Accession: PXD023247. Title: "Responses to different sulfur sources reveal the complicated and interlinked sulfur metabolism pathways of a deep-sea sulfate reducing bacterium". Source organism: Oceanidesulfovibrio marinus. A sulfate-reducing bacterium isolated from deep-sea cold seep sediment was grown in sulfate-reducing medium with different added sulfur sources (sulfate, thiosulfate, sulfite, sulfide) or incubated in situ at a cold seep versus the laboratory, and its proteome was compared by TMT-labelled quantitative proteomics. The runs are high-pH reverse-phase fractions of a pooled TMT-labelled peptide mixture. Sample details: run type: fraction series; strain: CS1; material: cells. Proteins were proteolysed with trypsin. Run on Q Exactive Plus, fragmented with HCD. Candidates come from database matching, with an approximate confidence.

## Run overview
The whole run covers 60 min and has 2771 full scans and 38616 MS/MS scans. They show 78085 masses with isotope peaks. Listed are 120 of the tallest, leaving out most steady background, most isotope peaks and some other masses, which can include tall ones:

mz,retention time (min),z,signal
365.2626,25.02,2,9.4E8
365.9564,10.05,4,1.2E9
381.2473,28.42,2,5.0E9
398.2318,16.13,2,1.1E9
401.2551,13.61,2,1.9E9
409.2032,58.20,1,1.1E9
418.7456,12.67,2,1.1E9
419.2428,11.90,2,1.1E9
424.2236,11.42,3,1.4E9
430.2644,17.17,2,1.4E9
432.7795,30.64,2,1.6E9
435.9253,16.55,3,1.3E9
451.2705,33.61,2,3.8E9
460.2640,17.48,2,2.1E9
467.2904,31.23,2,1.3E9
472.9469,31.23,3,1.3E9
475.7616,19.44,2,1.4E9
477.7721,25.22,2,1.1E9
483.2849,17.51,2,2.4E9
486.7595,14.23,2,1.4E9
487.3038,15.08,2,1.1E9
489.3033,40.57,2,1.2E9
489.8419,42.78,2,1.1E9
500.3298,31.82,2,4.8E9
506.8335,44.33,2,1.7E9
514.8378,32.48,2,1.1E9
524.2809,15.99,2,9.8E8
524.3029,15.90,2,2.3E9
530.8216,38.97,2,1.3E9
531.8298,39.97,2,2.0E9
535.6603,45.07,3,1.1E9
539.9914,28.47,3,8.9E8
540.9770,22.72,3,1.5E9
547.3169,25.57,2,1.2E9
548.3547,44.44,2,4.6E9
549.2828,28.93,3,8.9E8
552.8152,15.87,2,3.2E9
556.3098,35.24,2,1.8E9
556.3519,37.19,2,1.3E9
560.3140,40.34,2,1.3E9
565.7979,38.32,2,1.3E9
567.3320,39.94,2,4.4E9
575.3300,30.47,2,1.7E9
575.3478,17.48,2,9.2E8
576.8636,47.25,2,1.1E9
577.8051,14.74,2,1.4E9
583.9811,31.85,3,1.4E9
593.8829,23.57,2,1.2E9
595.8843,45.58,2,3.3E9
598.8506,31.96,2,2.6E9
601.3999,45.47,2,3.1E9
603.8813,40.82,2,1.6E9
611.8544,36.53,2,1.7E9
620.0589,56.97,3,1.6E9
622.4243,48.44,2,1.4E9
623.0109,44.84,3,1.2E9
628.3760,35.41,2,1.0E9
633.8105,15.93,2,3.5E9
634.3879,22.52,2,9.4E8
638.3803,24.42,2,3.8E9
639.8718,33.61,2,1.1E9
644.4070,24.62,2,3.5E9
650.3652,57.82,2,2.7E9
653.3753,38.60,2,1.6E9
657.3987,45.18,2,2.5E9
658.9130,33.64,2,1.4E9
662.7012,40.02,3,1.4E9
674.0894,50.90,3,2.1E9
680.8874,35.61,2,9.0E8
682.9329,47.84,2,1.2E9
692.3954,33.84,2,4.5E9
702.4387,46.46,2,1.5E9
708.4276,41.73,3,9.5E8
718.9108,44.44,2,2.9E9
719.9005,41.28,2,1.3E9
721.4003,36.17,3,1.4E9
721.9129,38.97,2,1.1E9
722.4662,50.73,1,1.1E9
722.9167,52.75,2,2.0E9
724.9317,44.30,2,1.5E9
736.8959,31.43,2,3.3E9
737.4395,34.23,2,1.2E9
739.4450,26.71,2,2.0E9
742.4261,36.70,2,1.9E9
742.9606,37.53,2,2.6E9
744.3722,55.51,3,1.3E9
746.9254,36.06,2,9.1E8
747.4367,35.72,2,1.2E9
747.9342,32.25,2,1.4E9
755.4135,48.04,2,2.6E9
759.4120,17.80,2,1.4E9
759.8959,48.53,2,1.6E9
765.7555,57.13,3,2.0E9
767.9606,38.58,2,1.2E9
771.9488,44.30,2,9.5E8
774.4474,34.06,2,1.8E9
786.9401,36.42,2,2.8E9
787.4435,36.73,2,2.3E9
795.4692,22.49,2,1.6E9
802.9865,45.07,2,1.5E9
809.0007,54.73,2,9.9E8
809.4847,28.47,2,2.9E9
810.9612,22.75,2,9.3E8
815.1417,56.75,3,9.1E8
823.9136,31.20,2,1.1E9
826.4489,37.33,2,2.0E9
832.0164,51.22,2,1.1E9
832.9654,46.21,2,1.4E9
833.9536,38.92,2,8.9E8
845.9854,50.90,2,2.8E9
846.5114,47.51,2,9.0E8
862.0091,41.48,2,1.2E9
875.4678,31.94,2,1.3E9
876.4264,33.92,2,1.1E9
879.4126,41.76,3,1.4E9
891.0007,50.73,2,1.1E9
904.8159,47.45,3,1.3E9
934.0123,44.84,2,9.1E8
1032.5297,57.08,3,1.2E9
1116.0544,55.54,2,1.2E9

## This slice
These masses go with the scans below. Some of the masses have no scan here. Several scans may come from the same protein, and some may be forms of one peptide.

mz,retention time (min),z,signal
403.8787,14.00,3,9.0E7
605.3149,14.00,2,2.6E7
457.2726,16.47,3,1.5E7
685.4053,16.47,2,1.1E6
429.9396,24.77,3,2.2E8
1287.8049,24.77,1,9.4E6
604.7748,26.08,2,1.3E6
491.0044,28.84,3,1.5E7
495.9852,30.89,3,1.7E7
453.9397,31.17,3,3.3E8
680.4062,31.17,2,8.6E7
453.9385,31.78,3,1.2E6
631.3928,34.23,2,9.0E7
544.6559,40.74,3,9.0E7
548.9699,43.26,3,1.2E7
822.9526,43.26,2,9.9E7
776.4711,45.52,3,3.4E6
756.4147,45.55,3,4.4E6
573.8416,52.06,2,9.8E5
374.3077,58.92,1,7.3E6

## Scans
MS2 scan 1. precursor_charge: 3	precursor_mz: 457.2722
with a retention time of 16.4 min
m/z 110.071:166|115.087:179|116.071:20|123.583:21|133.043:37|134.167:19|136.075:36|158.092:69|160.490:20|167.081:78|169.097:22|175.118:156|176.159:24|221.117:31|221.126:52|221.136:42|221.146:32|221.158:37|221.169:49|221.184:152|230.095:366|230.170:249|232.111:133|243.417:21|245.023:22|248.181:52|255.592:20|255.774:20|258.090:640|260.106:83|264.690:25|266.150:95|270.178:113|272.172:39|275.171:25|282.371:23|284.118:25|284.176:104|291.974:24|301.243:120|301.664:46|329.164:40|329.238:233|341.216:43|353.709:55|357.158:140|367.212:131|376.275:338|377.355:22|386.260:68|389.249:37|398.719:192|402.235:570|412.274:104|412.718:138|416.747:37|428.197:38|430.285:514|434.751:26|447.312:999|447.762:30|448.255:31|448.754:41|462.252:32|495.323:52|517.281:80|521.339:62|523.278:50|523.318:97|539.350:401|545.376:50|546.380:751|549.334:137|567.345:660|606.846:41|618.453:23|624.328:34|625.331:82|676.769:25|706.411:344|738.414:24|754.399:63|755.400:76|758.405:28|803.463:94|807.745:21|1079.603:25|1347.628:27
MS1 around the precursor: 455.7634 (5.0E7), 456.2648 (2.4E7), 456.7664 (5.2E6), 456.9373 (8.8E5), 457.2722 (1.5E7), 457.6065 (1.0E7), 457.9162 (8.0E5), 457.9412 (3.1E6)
What it could be:
#1 (+229.16)-VTHPC(+57.02)VAK(+229.16) (99%)
From: Serine/threonine protein kinase (E8L03_11370, A0ABX6NGU4)
Annotated peaks:
110.071  immonium H
133.043  immonium C(cam)
230.095  internal-PC(+57.02)-CO
230.170  cleaved tag
232.111  internal-C(+57.02)V-CO
258.090  internal-PC(+57.02)
260.106  internal-C(+57.02)V
275.171  b3-H2O++
284.176  b3++
301.243  a1
329.238  b1
353.709  y4++
357.158  internal-PC(+57.02)V
376.275  y1
402.235  y5++
412.274  b2-H2O
412.718  b5++
428.197  internal-PC(+57.02)VA
430.285  b2
447.312  y2
462.252  b6++
539.350  a3
546.380  y3
549.334  b3-H2O
567.345  b3
706.411  y4
803.463  y5

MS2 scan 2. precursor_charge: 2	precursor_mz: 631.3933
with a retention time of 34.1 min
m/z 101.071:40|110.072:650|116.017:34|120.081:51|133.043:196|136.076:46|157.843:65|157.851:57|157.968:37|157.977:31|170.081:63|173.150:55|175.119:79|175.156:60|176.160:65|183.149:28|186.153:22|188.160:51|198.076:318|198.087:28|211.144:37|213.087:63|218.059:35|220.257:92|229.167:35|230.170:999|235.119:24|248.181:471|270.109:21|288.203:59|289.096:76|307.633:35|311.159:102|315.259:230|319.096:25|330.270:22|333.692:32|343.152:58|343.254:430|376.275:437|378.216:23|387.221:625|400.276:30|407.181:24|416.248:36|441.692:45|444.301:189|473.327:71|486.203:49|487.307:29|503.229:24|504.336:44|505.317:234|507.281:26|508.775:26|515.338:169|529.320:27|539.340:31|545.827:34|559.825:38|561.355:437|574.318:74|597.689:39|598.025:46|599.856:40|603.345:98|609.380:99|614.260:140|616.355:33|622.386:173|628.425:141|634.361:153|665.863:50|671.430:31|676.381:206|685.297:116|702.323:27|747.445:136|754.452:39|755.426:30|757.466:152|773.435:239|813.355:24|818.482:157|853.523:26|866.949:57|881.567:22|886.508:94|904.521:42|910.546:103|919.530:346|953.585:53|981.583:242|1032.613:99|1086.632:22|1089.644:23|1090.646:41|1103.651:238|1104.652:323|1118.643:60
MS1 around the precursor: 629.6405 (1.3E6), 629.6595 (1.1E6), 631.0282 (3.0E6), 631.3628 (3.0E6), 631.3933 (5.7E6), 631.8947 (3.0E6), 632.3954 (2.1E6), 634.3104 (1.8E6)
What it could be:
#1 (+229.16)-LTALEEK(+229.16) (99%)
From: Adenylosuccinate lyase (DQK91_03255, A0A6P1ZMV8)
Annotated peaks:
230.170  cleaved tag
315.259  a1
343.254  b1
376.275  y1
444.301  b2
487.307  y2-H2O
505.317  y2
515.338  b3
616.355  y3-H2O
622.386  precursor-H2O++
628.425  b4
634.361  y3
747.445  y4
757.466  b5
818.482  y5
886.508  b6
919.530  y6

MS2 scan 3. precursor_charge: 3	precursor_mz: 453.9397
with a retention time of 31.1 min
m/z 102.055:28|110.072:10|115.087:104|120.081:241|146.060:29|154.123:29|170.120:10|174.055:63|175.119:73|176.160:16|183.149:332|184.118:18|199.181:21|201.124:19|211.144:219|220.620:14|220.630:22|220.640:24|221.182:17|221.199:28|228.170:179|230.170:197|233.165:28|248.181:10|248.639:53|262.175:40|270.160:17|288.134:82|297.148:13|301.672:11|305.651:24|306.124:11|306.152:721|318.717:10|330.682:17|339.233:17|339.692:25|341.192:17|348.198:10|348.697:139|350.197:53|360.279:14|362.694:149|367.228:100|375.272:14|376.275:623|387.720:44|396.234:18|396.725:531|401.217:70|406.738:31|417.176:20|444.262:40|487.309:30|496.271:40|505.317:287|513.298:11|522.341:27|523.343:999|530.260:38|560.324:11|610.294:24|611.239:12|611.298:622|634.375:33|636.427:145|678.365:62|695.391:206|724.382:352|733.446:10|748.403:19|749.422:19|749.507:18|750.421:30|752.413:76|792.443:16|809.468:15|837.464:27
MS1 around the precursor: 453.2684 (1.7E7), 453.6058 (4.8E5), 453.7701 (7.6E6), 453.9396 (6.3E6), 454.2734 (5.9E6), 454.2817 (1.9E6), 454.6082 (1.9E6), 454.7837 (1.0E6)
What it could be:
#1 (+229.16)-HEDLIFK(+229.16) (99%)
From: Adenylosuccinate lyase (DQK91_03255, A0A6P1ZMV8)
Annotated peaks:
102.055  immonium E
110.072  immonium H
120.081  immonium F
184.118  b1++
230.170  cleaved tag
248.639  b2++
262.175  y2++
297.148  b3-H2O++
306.152  b3++
318.717  y3++
339.233  a1
362.694  b4++
367.228  b1
376.275  y1
496.271  b2
523.343  y2
611.298  b3
636.427  y3
724.382  b4
749.507  y4
809.468  a5
837.464  b5

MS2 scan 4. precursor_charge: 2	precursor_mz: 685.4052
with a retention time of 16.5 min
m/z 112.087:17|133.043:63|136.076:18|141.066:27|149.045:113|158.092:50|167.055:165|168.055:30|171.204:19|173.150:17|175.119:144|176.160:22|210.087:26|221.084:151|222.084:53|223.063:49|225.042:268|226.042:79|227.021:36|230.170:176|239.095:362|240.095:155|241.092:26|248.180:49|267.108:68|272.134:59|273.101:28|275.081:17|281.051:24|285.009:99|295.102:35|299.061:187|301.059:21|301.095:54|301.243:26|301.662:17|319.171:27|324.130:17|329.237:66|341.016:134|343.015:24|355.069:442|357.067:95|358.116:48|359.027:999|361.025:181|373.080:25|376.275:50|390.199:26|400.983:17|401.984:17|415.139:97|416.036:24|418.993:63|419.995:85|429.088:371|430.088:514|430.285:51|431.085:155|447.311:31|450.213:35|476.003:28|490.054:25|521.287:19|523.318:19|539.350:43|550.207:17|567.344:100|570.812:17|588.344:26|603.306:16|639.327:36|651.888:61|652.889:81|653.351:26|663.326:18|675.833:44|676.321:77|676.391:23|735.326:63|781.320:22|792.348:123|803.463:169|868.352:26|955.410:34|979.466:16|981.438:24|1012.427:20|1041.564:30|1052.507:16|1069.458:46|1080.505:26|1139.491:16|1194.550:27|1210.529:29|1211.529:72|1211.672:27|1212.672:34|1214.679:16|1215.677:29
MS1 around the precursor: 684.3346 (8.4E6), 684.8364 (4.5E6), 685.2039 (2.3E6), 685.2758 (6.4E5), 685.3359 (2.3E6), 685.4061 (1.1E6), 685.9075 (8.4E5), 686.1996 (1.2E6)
The same neutral mass as scan 1, in a different charge state and at about the same time. The peaks in common include scan 1's b1, b2, b3, y1, y2 and y5.
What it could be:
#1 (+229.16)-VTHPC(+57.02)VAK(+229.16) (90%)
From: Serine/threonine protein kinase (E8L03_11370, A0ABX6NGU4)
Annotated peaks:
133.043  immonium C(cam)
230.170  cleaved tag
301.243  a1
329.237  b1
376.275  y1
430.285  b2
447.311  y2
521.287  y7++
539.350  a3
567.344  b3
676.391  precursor-H2O++
803.463  y5
1041.564  y7

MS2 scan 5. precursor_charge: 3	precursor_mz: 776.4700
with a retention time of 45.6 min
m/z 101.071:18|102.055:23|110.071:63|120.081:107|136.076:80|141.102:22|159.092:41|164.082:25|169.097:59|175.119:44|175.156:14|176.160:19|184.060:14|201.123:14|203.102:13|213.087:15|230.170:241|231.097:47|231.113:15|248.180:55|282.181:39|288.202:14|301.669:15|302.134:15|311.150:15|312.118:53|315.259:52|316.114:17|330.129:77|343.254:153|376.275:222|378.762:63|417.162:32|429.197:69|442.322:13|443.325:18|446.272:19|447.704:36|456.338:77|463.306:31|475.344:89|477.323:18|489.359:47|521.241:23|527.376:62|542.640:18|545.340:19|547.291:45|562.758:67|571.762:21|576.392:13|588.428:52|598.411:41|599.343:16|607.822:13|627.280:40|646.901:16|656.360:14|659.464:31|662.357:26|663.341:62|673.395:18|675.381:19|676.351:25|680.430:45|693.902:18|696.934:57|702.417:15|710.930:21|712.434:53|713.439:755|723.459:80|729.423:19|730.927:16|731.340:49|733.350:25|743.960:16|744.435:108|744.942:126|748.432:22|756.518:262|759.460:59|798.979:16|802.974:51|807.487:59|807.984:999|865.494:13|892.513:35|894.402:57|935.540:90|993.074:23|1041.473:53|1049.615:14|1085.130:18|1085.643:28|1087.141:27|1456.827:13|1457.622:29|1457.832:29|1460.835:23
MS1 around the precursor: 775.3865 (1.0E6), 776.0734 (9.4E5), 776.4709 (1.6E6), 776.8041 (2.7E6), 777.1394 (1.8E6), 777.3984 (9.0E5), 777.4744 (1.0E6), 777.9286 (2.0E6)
What it could be:
#1 (+229.16)-ILAADPPQK(+229.16)PDFLSK(+229.16) (99%)
From: Serine/threonine protein kinase (E8L03_11370, A0ABX6NGU4)
Annotated peaks:
101.071  immonium Q
120.081  immonium F
201.123  internal-LS
213.087  internal-DP
230.170  cleaved tag
315.259  a1
343.254  b1
376.275  y1
456.338  b2
463.306  y2
527.376  b3
576.392  y3
598.411  b4
646.901  y7++
680.430  internal-PPQK(+229.16)
696.934  b9++
702.417  y8-NH3++
710.930  y8++
713.439  b5
723.459  y4
759.460  y9++
798.979  y10-H2O++
802.974  b11++
807.984  y10++
865.494  y11++
892.513  internal-PPQK(+229.16)PD
935.540  y6
993.074  y14++

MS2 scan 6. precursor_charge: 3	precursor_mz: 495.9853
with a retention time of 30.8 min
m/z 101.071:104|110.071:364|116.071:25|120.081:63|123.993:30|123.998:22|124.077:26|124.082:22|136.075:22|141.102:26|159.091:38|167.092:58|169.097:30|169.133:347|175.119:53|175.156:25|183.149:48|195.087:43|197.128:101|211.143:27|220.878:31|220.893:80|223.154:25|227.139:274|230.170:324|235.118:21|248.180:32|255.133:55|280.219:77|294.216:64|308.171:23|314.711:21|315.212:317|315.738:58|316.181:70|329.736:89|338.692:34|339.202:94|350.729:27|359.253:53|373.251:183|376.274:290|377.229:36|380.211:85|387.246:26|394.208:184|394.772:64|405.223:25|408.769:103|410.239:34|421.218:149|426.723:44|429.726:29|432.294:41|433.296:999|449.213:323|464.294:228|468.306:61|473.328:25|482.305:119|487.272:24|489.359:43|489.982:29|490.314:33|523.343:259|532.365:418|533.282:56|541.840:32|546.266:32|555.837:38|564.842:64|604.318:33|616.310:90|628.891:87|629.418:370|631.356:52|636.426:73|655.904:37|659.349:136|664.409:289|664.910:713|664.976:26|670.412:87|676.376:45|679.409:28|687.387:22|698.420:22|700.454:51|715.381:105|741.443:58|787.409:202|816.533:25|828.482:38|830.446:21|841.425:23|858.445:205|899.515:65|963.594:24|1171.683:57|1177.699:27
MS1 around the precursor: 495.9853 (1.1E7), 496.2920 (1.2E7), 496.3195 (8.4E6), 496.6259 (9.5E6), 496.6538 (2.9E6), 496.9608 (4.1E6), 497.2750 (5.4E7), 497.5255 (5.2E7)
What it could be:
#1 (+229.16)-K(+229.16)ASAFFK(+229.16) (99%)
From: Transporter (DQK91_07560, A0A6P1ZIP5)
Annotated peaks:
120.081  immonium F
230.170  cleaved tag
294.216  b1++
329.736  b2++
373.251  b3++
376.274  y1
408.769  b4++
482.305  b5++
489.982  precursor-H2O+++
490.314  precursor-H2O+++ 13C
523.343  y2
555.837  b6++
670.412  y3
741.443  y4
816.533  b4
828.482  y5
899.515  y6
963.594  b5

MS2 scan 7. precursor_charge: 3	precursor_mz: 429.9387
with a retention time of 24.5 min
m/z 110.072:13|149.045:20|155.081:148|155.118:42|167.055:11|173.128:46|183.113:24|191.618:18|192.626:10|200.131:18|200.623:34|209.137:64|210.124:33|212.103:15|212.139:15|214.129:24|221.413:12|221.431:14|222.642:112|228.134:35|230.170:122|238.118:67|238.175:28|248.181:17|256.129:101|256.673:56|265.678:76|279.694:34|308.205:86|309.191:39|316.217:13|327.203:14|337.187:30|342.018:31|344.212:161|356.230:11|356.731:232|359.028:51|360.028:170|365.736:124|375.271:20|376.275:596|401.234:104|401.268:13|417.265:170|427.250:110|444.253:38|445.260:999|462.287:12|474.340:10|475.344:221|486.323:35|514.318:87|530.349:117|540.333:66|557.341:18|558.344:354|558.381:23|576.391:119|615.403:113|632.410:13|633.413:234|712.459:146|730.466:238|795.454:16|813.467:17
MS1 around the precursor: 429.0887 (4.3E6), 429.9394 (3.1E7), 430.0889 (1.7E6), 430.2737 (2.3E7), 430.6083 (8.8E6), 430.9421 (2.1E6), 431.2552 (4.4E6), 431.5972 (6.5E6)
What it could be:
#1 (+229.16)-NTIPGTVK(+229.16) (99%)
From: Transporter (DQK91_07560, A0A6P1ZIP5)
Annotated peaks:
155.081  internal-PG
230.170  cleaved tag
238.118  internal-PGT-H2O
238.175  y2++
256.129  internal-PGT
279.694  y3-H2O++
308.205  y4-H2O++
316.217  a1
344.212  b1
356.731  y5-H2O++
365.736  y5++
376.275  y1
417.265  a2
427.250  b2-H2O
445.260  b2
475.344  y2
530.349  a3
540.333  b3-H2O
558.344  b3
558.381  y3-H2O
576.391  y3
615.403  y4-H2O
633.413  y4
712.459  y5-H2O
730.466  y5
795.454  b6-H2O
813.467  b6

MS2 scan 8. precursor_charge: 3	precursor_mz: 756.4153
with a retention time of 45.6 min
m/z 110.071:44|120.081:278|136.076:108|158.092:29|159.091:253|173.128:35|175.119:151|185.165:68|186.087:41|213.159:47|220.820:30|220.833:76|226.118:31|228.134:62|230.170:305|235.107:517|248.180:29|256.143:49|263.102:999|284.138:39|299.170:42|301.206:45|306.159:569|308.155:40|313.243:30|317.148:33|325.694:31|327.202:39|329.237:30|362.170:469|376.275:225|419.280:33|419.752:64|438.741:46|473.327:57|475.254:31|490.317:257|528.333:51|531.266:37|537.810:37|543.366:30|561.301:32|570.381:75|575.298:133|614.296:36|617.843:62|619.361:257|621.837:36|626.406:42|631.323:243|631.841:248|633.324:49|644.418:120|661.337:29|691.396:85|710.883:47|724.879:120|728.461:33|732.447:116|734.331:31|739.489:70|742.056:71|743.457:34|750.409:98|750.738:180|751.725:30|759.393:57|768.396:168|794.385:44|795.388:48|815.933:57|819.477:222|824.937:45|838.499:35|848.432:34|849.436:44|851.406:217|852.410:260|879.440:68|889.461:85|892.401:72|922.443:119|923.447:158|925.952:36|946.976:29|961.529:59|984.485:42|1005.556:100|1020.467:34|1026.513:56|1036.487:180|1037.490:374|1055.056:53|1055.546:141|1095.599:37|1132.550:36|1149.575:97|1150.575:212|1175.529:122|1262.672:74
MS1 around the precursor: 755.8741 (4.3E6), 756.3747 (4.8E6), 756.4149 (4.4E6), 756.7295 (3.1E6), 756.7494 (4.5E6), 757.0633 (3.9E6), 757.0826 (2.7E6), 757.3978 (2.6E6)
What it could be:
#1 (+229.16)-YTRPEMAALWSLENK(+229.16) (99%)
From: Adenylosuccinate lyase (DQK91_03255, A0A6P1ZMV8)
Annotated peaks:
136.076  immonium Y
159.091  immonium W
230.170  cleaved tag
325.694  b3++
376.275  y1
438.741  b5++
490.317  y2
531.266  b7-NH3++
575.298  b8++
619.361  y3
631.841  b9++
724.879  b10++
732.447  y4
750.409  precursor-H2O+++
750.738  precursor-NH3+++
759.393  b11-H2O++
768.396  b11++
815.933  b12-H2O++
819.477  y5
824.937  b12++
889.461  b13++
1005.556  y6
1262.672  b9

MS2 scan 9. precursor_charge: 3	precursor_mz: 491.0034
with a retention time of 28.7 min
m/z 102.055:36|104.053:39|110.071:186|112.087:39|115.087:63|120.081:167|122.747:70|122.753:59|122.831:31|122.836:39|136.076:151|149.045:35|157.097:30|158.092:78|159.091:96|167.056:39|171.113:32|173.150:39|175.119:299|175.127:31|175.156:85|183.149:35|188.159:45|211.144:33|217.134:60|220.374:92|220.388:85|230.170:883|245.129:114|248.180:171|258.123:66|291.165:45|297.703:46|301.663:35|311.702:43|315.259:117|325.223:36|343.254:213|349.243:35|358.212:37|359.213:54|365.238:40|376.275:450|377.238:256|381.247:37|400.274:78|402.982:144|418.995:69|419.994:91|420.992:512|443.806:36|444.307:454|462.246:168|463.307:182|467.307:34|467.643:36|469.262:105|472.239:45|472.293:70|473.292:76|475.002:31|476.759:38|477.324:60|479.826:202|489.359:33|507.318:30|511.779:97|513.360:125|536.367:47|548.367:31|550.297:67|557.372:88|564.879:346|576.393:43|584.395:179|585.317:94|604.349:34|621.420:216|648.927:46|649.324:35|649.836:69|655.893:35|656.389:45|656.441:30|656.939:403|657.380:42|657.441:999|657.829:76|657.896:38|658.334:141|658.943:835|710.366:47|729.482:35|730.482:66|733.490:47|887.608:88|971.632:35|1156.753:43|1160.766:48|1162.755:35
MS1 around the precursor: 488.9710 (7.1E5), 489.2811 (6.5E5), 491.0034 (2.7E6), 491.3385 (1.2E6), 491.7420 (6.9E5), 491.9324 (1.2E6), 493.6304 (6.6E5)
What it could be:
#1 (+229.16)-LGLAPGK(+229.16)K(+229.16) (98%)
From: Transporter (DQK91_07560, A0A6P1ZIP5)
Annotated peaks:
230.170  cleaved tag
315.259  a1
343.254  b1
376.275  y1
400.274  b2
444.307  y4++
479.826  y5++
513.360  b3
536.367  y6++
548.367  b7++
564.879  y7++
584.395  b4
887.608  y4

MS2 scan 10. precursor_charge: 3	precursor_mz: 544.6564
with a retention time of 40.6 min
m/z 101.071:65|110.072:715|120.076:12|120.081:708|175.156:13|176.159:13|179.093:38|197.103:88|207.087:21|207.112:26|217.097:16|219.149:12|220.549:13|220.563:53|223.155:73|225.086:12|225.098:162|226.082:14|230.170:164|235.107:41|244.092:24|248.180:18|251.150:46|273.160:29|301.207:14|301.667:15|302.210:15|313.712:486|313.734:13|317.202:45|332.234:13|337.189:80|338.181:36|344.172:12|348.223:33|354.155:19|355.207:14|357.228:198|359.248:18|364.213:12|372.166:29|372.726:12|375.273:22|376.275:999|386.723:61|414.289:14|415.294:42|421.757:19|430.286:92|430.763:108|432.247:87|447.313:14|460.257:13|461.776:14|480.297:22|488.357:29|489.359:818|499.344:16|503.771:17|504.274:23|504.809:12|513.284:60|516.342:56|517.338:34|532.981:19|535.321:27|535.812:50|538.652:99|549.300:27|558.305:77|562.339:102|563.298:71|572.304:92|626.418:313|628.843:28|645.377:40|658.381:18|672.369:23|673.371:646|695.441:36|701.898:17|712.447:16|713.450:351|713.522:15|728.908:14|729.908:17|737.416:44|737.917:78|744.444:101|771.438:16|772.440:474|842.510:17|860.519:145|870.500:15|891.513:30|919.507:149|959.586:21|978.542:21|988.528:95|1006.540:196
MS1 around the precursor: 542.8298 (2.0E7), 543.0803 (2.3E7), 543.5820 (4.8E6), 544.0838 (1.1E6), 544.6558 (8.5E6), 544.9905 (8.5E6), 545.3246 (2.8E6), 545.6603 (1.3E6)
What it could be:
#1 (+229.16)-SLADGAREGGLK(+229.16) (35%)
From: Large ribosomal subunit protein uL18 (rplR, A0A6P1ZEI4), if the peptide is right
Annotated peaks:
230.170  cleaved tag
244.092  internal-ADG
317.202  b1
359.248  y1-NH3
376.275  y1
430.286  b2
480.297  y7++
489.359  y2
538.652  precursor-H2O+++
563.298  b10-H2O++
572.304  b10++
628.843  b11++
645.377  a5
658.381  y11++
673.371  b5
959.586  y7

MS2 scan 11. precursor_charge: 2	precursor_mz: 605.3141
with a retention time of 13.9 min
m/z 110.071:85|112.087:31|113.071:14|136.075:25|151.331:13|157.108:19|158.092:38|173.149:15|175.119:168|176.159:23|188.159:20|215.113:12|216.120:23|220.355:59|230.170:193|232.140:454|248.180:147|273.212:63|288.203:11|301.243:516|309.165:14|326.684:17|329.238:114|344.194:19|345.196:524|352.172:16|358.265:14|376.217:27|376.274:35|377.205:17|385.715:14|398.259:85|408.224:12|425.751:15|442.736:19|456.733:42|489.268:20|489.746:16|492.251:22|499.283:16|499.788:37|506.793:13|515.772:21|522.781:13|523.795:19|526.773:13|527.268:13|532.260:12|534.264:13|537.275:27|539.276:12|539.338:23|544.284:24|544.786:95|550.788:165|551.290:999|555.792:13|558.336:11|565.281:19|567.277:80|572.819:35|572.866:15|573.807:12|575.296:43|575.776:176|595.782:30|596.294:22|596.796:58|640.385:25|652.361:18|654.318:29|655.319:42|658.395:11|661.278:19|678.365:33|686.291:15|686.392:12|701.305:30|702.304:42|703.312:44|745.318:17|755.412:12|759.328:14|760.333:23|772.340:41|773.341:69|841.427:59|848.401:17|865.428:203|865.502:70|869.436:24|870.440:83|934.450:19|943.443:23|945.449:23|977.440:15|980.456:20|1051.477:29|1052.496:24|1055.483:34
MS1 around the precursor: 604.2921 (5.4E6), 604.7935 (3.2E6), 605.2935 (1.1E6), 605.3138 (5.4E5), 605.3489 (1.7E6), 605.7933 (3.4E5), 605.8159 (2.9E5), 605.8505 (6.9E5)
What it could be:
#1 (+229.16)-N(+0.98)GYIYHGR (99%)
From: Large ribosomal subunit protein uL18 (rplR, A0A6P1ZEI4)
Annotated peaks:
110.071  immonium H
112.087  immonium R-NH3
136.075  immonium Y
157.108  y1-H2O
158.092  y1-NH3
175.119  y1
215.113  y2-NH3
230.170  cleaved tag
232.140  y2
345.196  b1
352.172  y3-NH3
489.746  b6++
532.260  y4
565.281  b3
596.796  precursor-NH3++
678.365  b4
841.427  b5
848.401  y7-NH3
865.428  y7

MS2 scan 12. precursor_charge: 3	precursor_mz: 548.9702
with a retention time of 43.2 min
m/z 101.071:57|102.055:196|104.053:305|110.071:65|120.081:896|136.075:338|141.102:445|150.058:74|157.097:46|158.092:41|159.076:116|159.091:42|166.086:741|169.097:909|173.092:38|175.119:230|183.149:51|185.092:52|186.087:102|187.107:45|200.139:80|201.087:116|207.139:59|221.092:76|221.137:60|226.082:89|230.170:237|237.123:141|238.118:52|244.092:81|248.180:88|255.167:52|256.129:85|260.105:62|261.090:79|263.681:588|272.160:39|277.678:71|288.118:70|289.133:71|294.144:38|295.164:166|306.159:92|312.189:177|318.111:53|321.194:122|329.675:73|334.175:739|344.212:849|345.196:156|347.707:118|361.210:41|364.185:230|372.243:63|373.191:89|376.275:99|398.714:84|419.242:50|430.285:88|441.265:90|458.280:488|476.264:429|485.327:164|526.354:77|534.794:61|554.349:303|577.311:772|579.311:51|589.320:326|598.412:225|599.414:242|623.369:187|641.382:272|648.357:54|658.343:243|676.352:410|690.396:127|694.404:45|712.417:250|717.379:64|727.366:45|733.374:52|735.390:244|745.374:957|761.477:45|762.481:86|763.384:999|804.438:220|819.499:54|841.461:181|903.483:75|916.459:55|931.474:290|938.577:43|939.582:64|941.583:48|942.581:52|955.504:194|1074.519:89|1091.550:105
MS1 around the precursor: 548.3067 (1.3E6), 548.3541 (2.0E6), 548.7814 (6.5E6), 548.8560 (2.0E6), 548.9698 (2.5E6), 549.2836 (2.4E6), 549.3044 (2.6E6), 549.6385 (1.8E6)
What it could be:
#1 (+229.16)-NPISAENLTGLMR (99%)
From: Adenylosuccinate lyase (DQK91_03255, A0A6P1ZMV8)
Annotated peaks:
102.055  immonium E
104.053  immonium M
158.092  y1-NH3
175.119  y1
230.170  cleaved tag
272.160  internal-ISA
288.118  internal-SAE
289.133  y2-NH3
306.159  y2
344.212  b1
419.242  y3
441.265  b2
476.264  y4
526.354  a3
554.349  b3
577.311  y5
623.369  b4-H2O
641.382  b4
690.396  y6
694.404  b5-H2O
712.417  b5
804.438  y7
841.461  b6
916.459  y8-NH3
955.504  b7
1074.519  y10-NH3
1091.550  y10

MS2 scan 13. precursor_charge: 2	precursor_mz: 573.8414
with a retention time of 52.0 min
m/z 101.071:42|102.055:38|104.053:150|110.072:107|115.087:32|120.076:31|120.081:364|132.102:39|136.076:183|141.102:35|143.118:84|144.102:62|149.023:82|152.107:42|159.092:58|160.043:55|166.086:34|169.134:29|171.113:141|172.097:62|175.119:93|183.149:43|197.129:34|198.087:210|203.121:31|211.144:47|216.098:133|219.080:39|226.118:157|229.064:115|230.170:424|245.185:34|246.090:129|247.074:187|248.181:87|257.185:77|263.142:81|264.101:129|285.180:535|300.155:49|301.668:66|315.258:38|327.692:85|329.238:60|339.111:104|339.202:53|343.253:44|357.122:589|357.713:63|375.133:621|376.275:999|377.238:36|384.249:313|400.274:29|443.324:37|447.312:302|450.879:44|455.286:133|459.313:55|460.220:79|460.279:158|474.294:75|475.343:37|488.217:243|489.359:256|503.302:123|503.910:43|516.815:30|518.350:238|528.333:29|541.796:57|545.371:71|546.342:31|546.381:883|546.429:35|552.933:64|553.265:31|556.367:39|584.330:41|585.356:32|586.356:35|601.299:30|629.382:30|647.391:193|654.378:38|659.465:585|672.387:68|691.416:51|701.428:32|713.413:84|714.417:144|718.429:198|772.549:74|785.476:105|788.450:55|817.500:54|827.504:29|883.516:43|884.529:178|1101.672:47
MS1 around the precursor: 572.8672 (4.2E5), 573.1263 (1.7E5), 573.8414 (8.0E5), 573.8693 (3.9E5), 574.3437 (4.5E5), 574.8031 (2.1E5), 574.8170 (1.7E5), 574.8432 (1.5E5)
What it could be: unknown

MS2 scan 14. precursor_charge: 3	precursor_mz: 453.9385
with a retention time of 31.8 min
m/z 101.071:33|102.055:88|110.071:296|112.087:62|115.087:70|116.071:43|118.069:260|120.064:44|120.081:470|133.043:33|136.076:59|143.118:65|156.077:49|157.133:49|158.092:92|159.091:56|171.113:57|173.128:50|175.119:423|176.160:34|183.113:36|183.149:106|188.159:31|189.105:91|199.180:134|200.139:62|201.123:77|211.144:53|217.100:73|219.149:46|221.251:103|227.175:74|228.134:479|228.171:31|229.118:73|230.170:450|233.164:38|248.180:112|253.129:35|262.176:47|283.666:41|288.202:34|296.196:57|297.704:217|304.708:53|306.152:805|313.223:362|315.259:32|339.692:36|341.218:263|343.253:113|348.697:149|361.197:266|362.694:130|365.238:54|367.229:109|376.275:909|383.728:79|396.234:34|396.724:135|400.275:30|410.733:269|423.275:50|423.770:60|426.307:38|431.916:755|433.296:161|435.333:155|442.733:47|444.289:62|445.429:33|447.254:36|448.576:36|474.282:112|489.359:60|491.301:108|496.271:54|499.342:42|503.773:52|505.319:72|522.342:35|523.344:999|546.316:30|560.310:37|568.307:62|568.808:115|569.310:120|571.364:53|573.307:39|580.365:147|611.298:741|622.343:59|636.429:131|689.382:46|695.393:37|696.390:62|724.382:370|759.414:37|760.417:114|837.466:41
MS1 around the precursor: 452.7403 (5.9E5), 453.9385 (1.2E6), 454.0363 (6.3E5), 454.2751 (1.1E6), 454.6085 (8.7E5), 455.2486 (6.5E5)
The same precursor as scan 3. The peaks in common include scan 3's b3++, b4, b4++, b5, y1, y2, y2++ and y3.
What it could be:
#1 (+229.16)-HEDLIFK(+229.16) (98%)
From: Adenylosuccinate lyase (DQK91_03255, A0A6P1ZMV8)
Annotated peaks:
102.055  immonium E
110.071  immonium H
120.081  immonium F
230.170  cleaved tag
262.176  y2++
306.152  b3++
362.694  b4++
367.229  b1
376.275  y1
423.770  y5-H2O++
496.271  b2
523.344  y2
611.298  b3
636.429  y3
696.390  a4
724.382  b4
837.466  b5

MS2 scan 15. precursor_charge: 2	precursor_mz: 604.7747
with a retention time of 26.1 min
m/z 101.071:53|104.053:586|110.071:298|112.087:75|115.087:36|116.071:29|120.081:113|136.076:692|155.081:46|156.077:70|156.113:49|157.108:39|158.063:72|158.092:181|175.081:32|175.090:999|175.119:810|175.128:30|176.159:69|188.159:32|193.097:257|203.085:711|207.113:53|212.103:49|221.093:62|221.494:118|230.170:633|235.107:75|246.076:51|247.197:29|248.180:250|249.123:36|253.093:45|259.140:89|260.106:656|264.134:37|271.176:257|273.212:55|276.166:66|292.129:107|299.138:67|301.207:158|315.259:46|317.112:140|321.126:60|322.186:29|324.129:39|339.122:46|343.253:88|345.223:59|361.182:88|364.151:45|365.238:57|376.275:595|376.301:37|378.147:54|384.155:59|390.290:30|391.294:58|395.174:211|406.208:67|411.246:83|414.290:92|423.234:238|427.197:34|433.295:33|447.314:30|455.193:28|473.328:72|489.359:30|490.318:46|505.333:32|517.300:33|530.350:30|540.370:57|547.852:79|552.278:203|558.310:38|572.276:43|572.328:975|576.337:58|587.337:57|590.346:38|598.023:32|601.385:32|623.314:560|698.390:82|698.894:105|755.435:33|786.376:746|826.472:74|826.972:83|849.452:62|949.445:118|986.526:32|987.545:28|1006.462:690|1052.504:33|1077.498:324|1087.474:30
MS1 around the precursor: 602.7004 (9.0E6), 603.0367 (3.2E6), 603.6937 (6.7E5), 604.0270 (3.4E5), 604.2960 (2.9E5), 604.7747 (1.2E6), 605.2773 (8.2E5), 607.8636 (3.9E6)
What it could be:
#1 MAGYYAEFTR (99%)
From: Adenylosuccinate lyase (DQK91_03255, A0A6P1ZMV8)
Annotated peaks:
104.053  immonium M
112.087  immonium R-NH3
120.081  immonium F
136.076  immonium Y
157.108  y1-H2O
158.092  y1-NH3
175.090  a2
175.119  y1
193.097  internal-GY-CO
203.085  b2
207.113  internal-YA-CO
221.093  internal-GY
235.107  internal-YA
249.123  internal-FT
259.140  y2-NH3
260.106  b3
276.166  y2
292.129  internal-AGY
364.151  internal-YAE
384.155  internal-GYY
406.208  y3-NH3
423.234  y3
455.193  internal-AGYY
552.278  y4
623.314  y5
786.376  y6
949.445  y7
1006.462  y8
1077.498  y9

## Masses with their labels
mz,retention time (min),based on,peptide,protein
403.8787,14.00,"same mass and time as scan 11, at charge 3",(+229.16)-N(+0.98)GYIYHGR,rplR
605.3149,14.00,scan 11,(+229.16)-N(+0.98)GYIYHGR,rplR
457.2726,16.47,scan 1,(+229.16)-VTHPC(+57.02)VAK(+229.16),Serine/threonine protein kinase (A0ABX6NGU4)
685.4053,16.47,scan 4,(+229.16)-VTHPC(+57.02)VAK(+229.16),Serine/threonine protein kinase (A0ABX6NGU4)
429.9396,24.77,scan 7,(+229.16)-NTIPGTVK(+229.16),Transporter (A0A6P1ZIP5)
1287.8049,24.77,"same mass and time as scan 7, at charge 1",(+229.16)-NTIPGTVK(+229.16),Transporter (A0A6P1ZIP5)
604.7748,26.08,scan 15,MAGYYAEFTR,Adenylosuccinate lyase (A0A6P1ZMV8)
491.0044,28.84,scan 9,(+229.16)-LGLAPGK(+229.16)K(+229.16),Transporter (A0A6P1ZIP5)
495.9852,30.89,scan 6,(+229.16)-K(+229.16)ASAFFK(+229.16),Transporter (A0A6P1ZIP5)
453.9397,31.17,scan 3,(+229.16)-HEDLIFK(+229.16),Adenylosuccinate lyase (A0A6P1ZMV8)
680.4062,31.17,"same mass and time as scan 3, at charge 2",(+229.16)-HEDLIFK(+229.16),Adenylosuccinate lyase (A0A6P1ZMV8)
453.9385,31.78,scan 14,(+229.16)-HEDLIFK(+229.16),Adenylosuccinate lyase (A0A6P1ZMV8)
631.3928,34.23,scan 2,(+229.16)-LTALEEK(+229.16),Adenylosuccinate lyase (A0A6P1ZMV8)
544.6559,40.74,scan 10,(+229.16)-SLADGAREGGLK(+229.16) (only a guess),"rplR, if the peptide is right"
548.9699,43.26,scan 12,(+229.16)-NPISAENLTGLMR,Adenylosuccinate lyase (A0A6P1ZMV8)
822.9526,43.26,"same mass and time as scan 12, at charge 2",(+229.16)-NPISAENLTGLMR,Adenylosuccinate lyase (A0A6P1ZMV8)
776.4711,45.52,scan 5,(+229.16)-ILAADPPQK(+229.16)PDFLSK(+229.16),Serine/threonine protein kinase (A0ABX6NGU4)
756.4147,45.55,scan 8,(+229.16)-YTRPEMAALWSLENK(+229.16),Adenylosuccinate lyase (A0A6P1ZMV8)
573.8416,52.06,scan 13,unknown,-
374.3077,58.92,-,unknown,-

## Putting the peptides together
- Scans 1, 4 and 5: 2 peptides of Serine/threonine protein kinase (E8L03_11370, A0ABX6NGU4). These scans cover residues 65-72 and 234-248 of its 362 residues.
- Scans 2, 3, 8, 12, 14 and 15: 5 peptides of Adenylosuccinate lyase (DQK91_03255, A0A6P1ZMV8). These scans cover residues 5-19, 74-80, 154-163, 270-282 and 420-426 of its 432 residues.
- Scans 6, 7 and 9: 3 peptides of Transporter (DQK91_07560, A0A6P1ZIP5). These scans cover residues 7-14 and 47-60 of its 70 residues.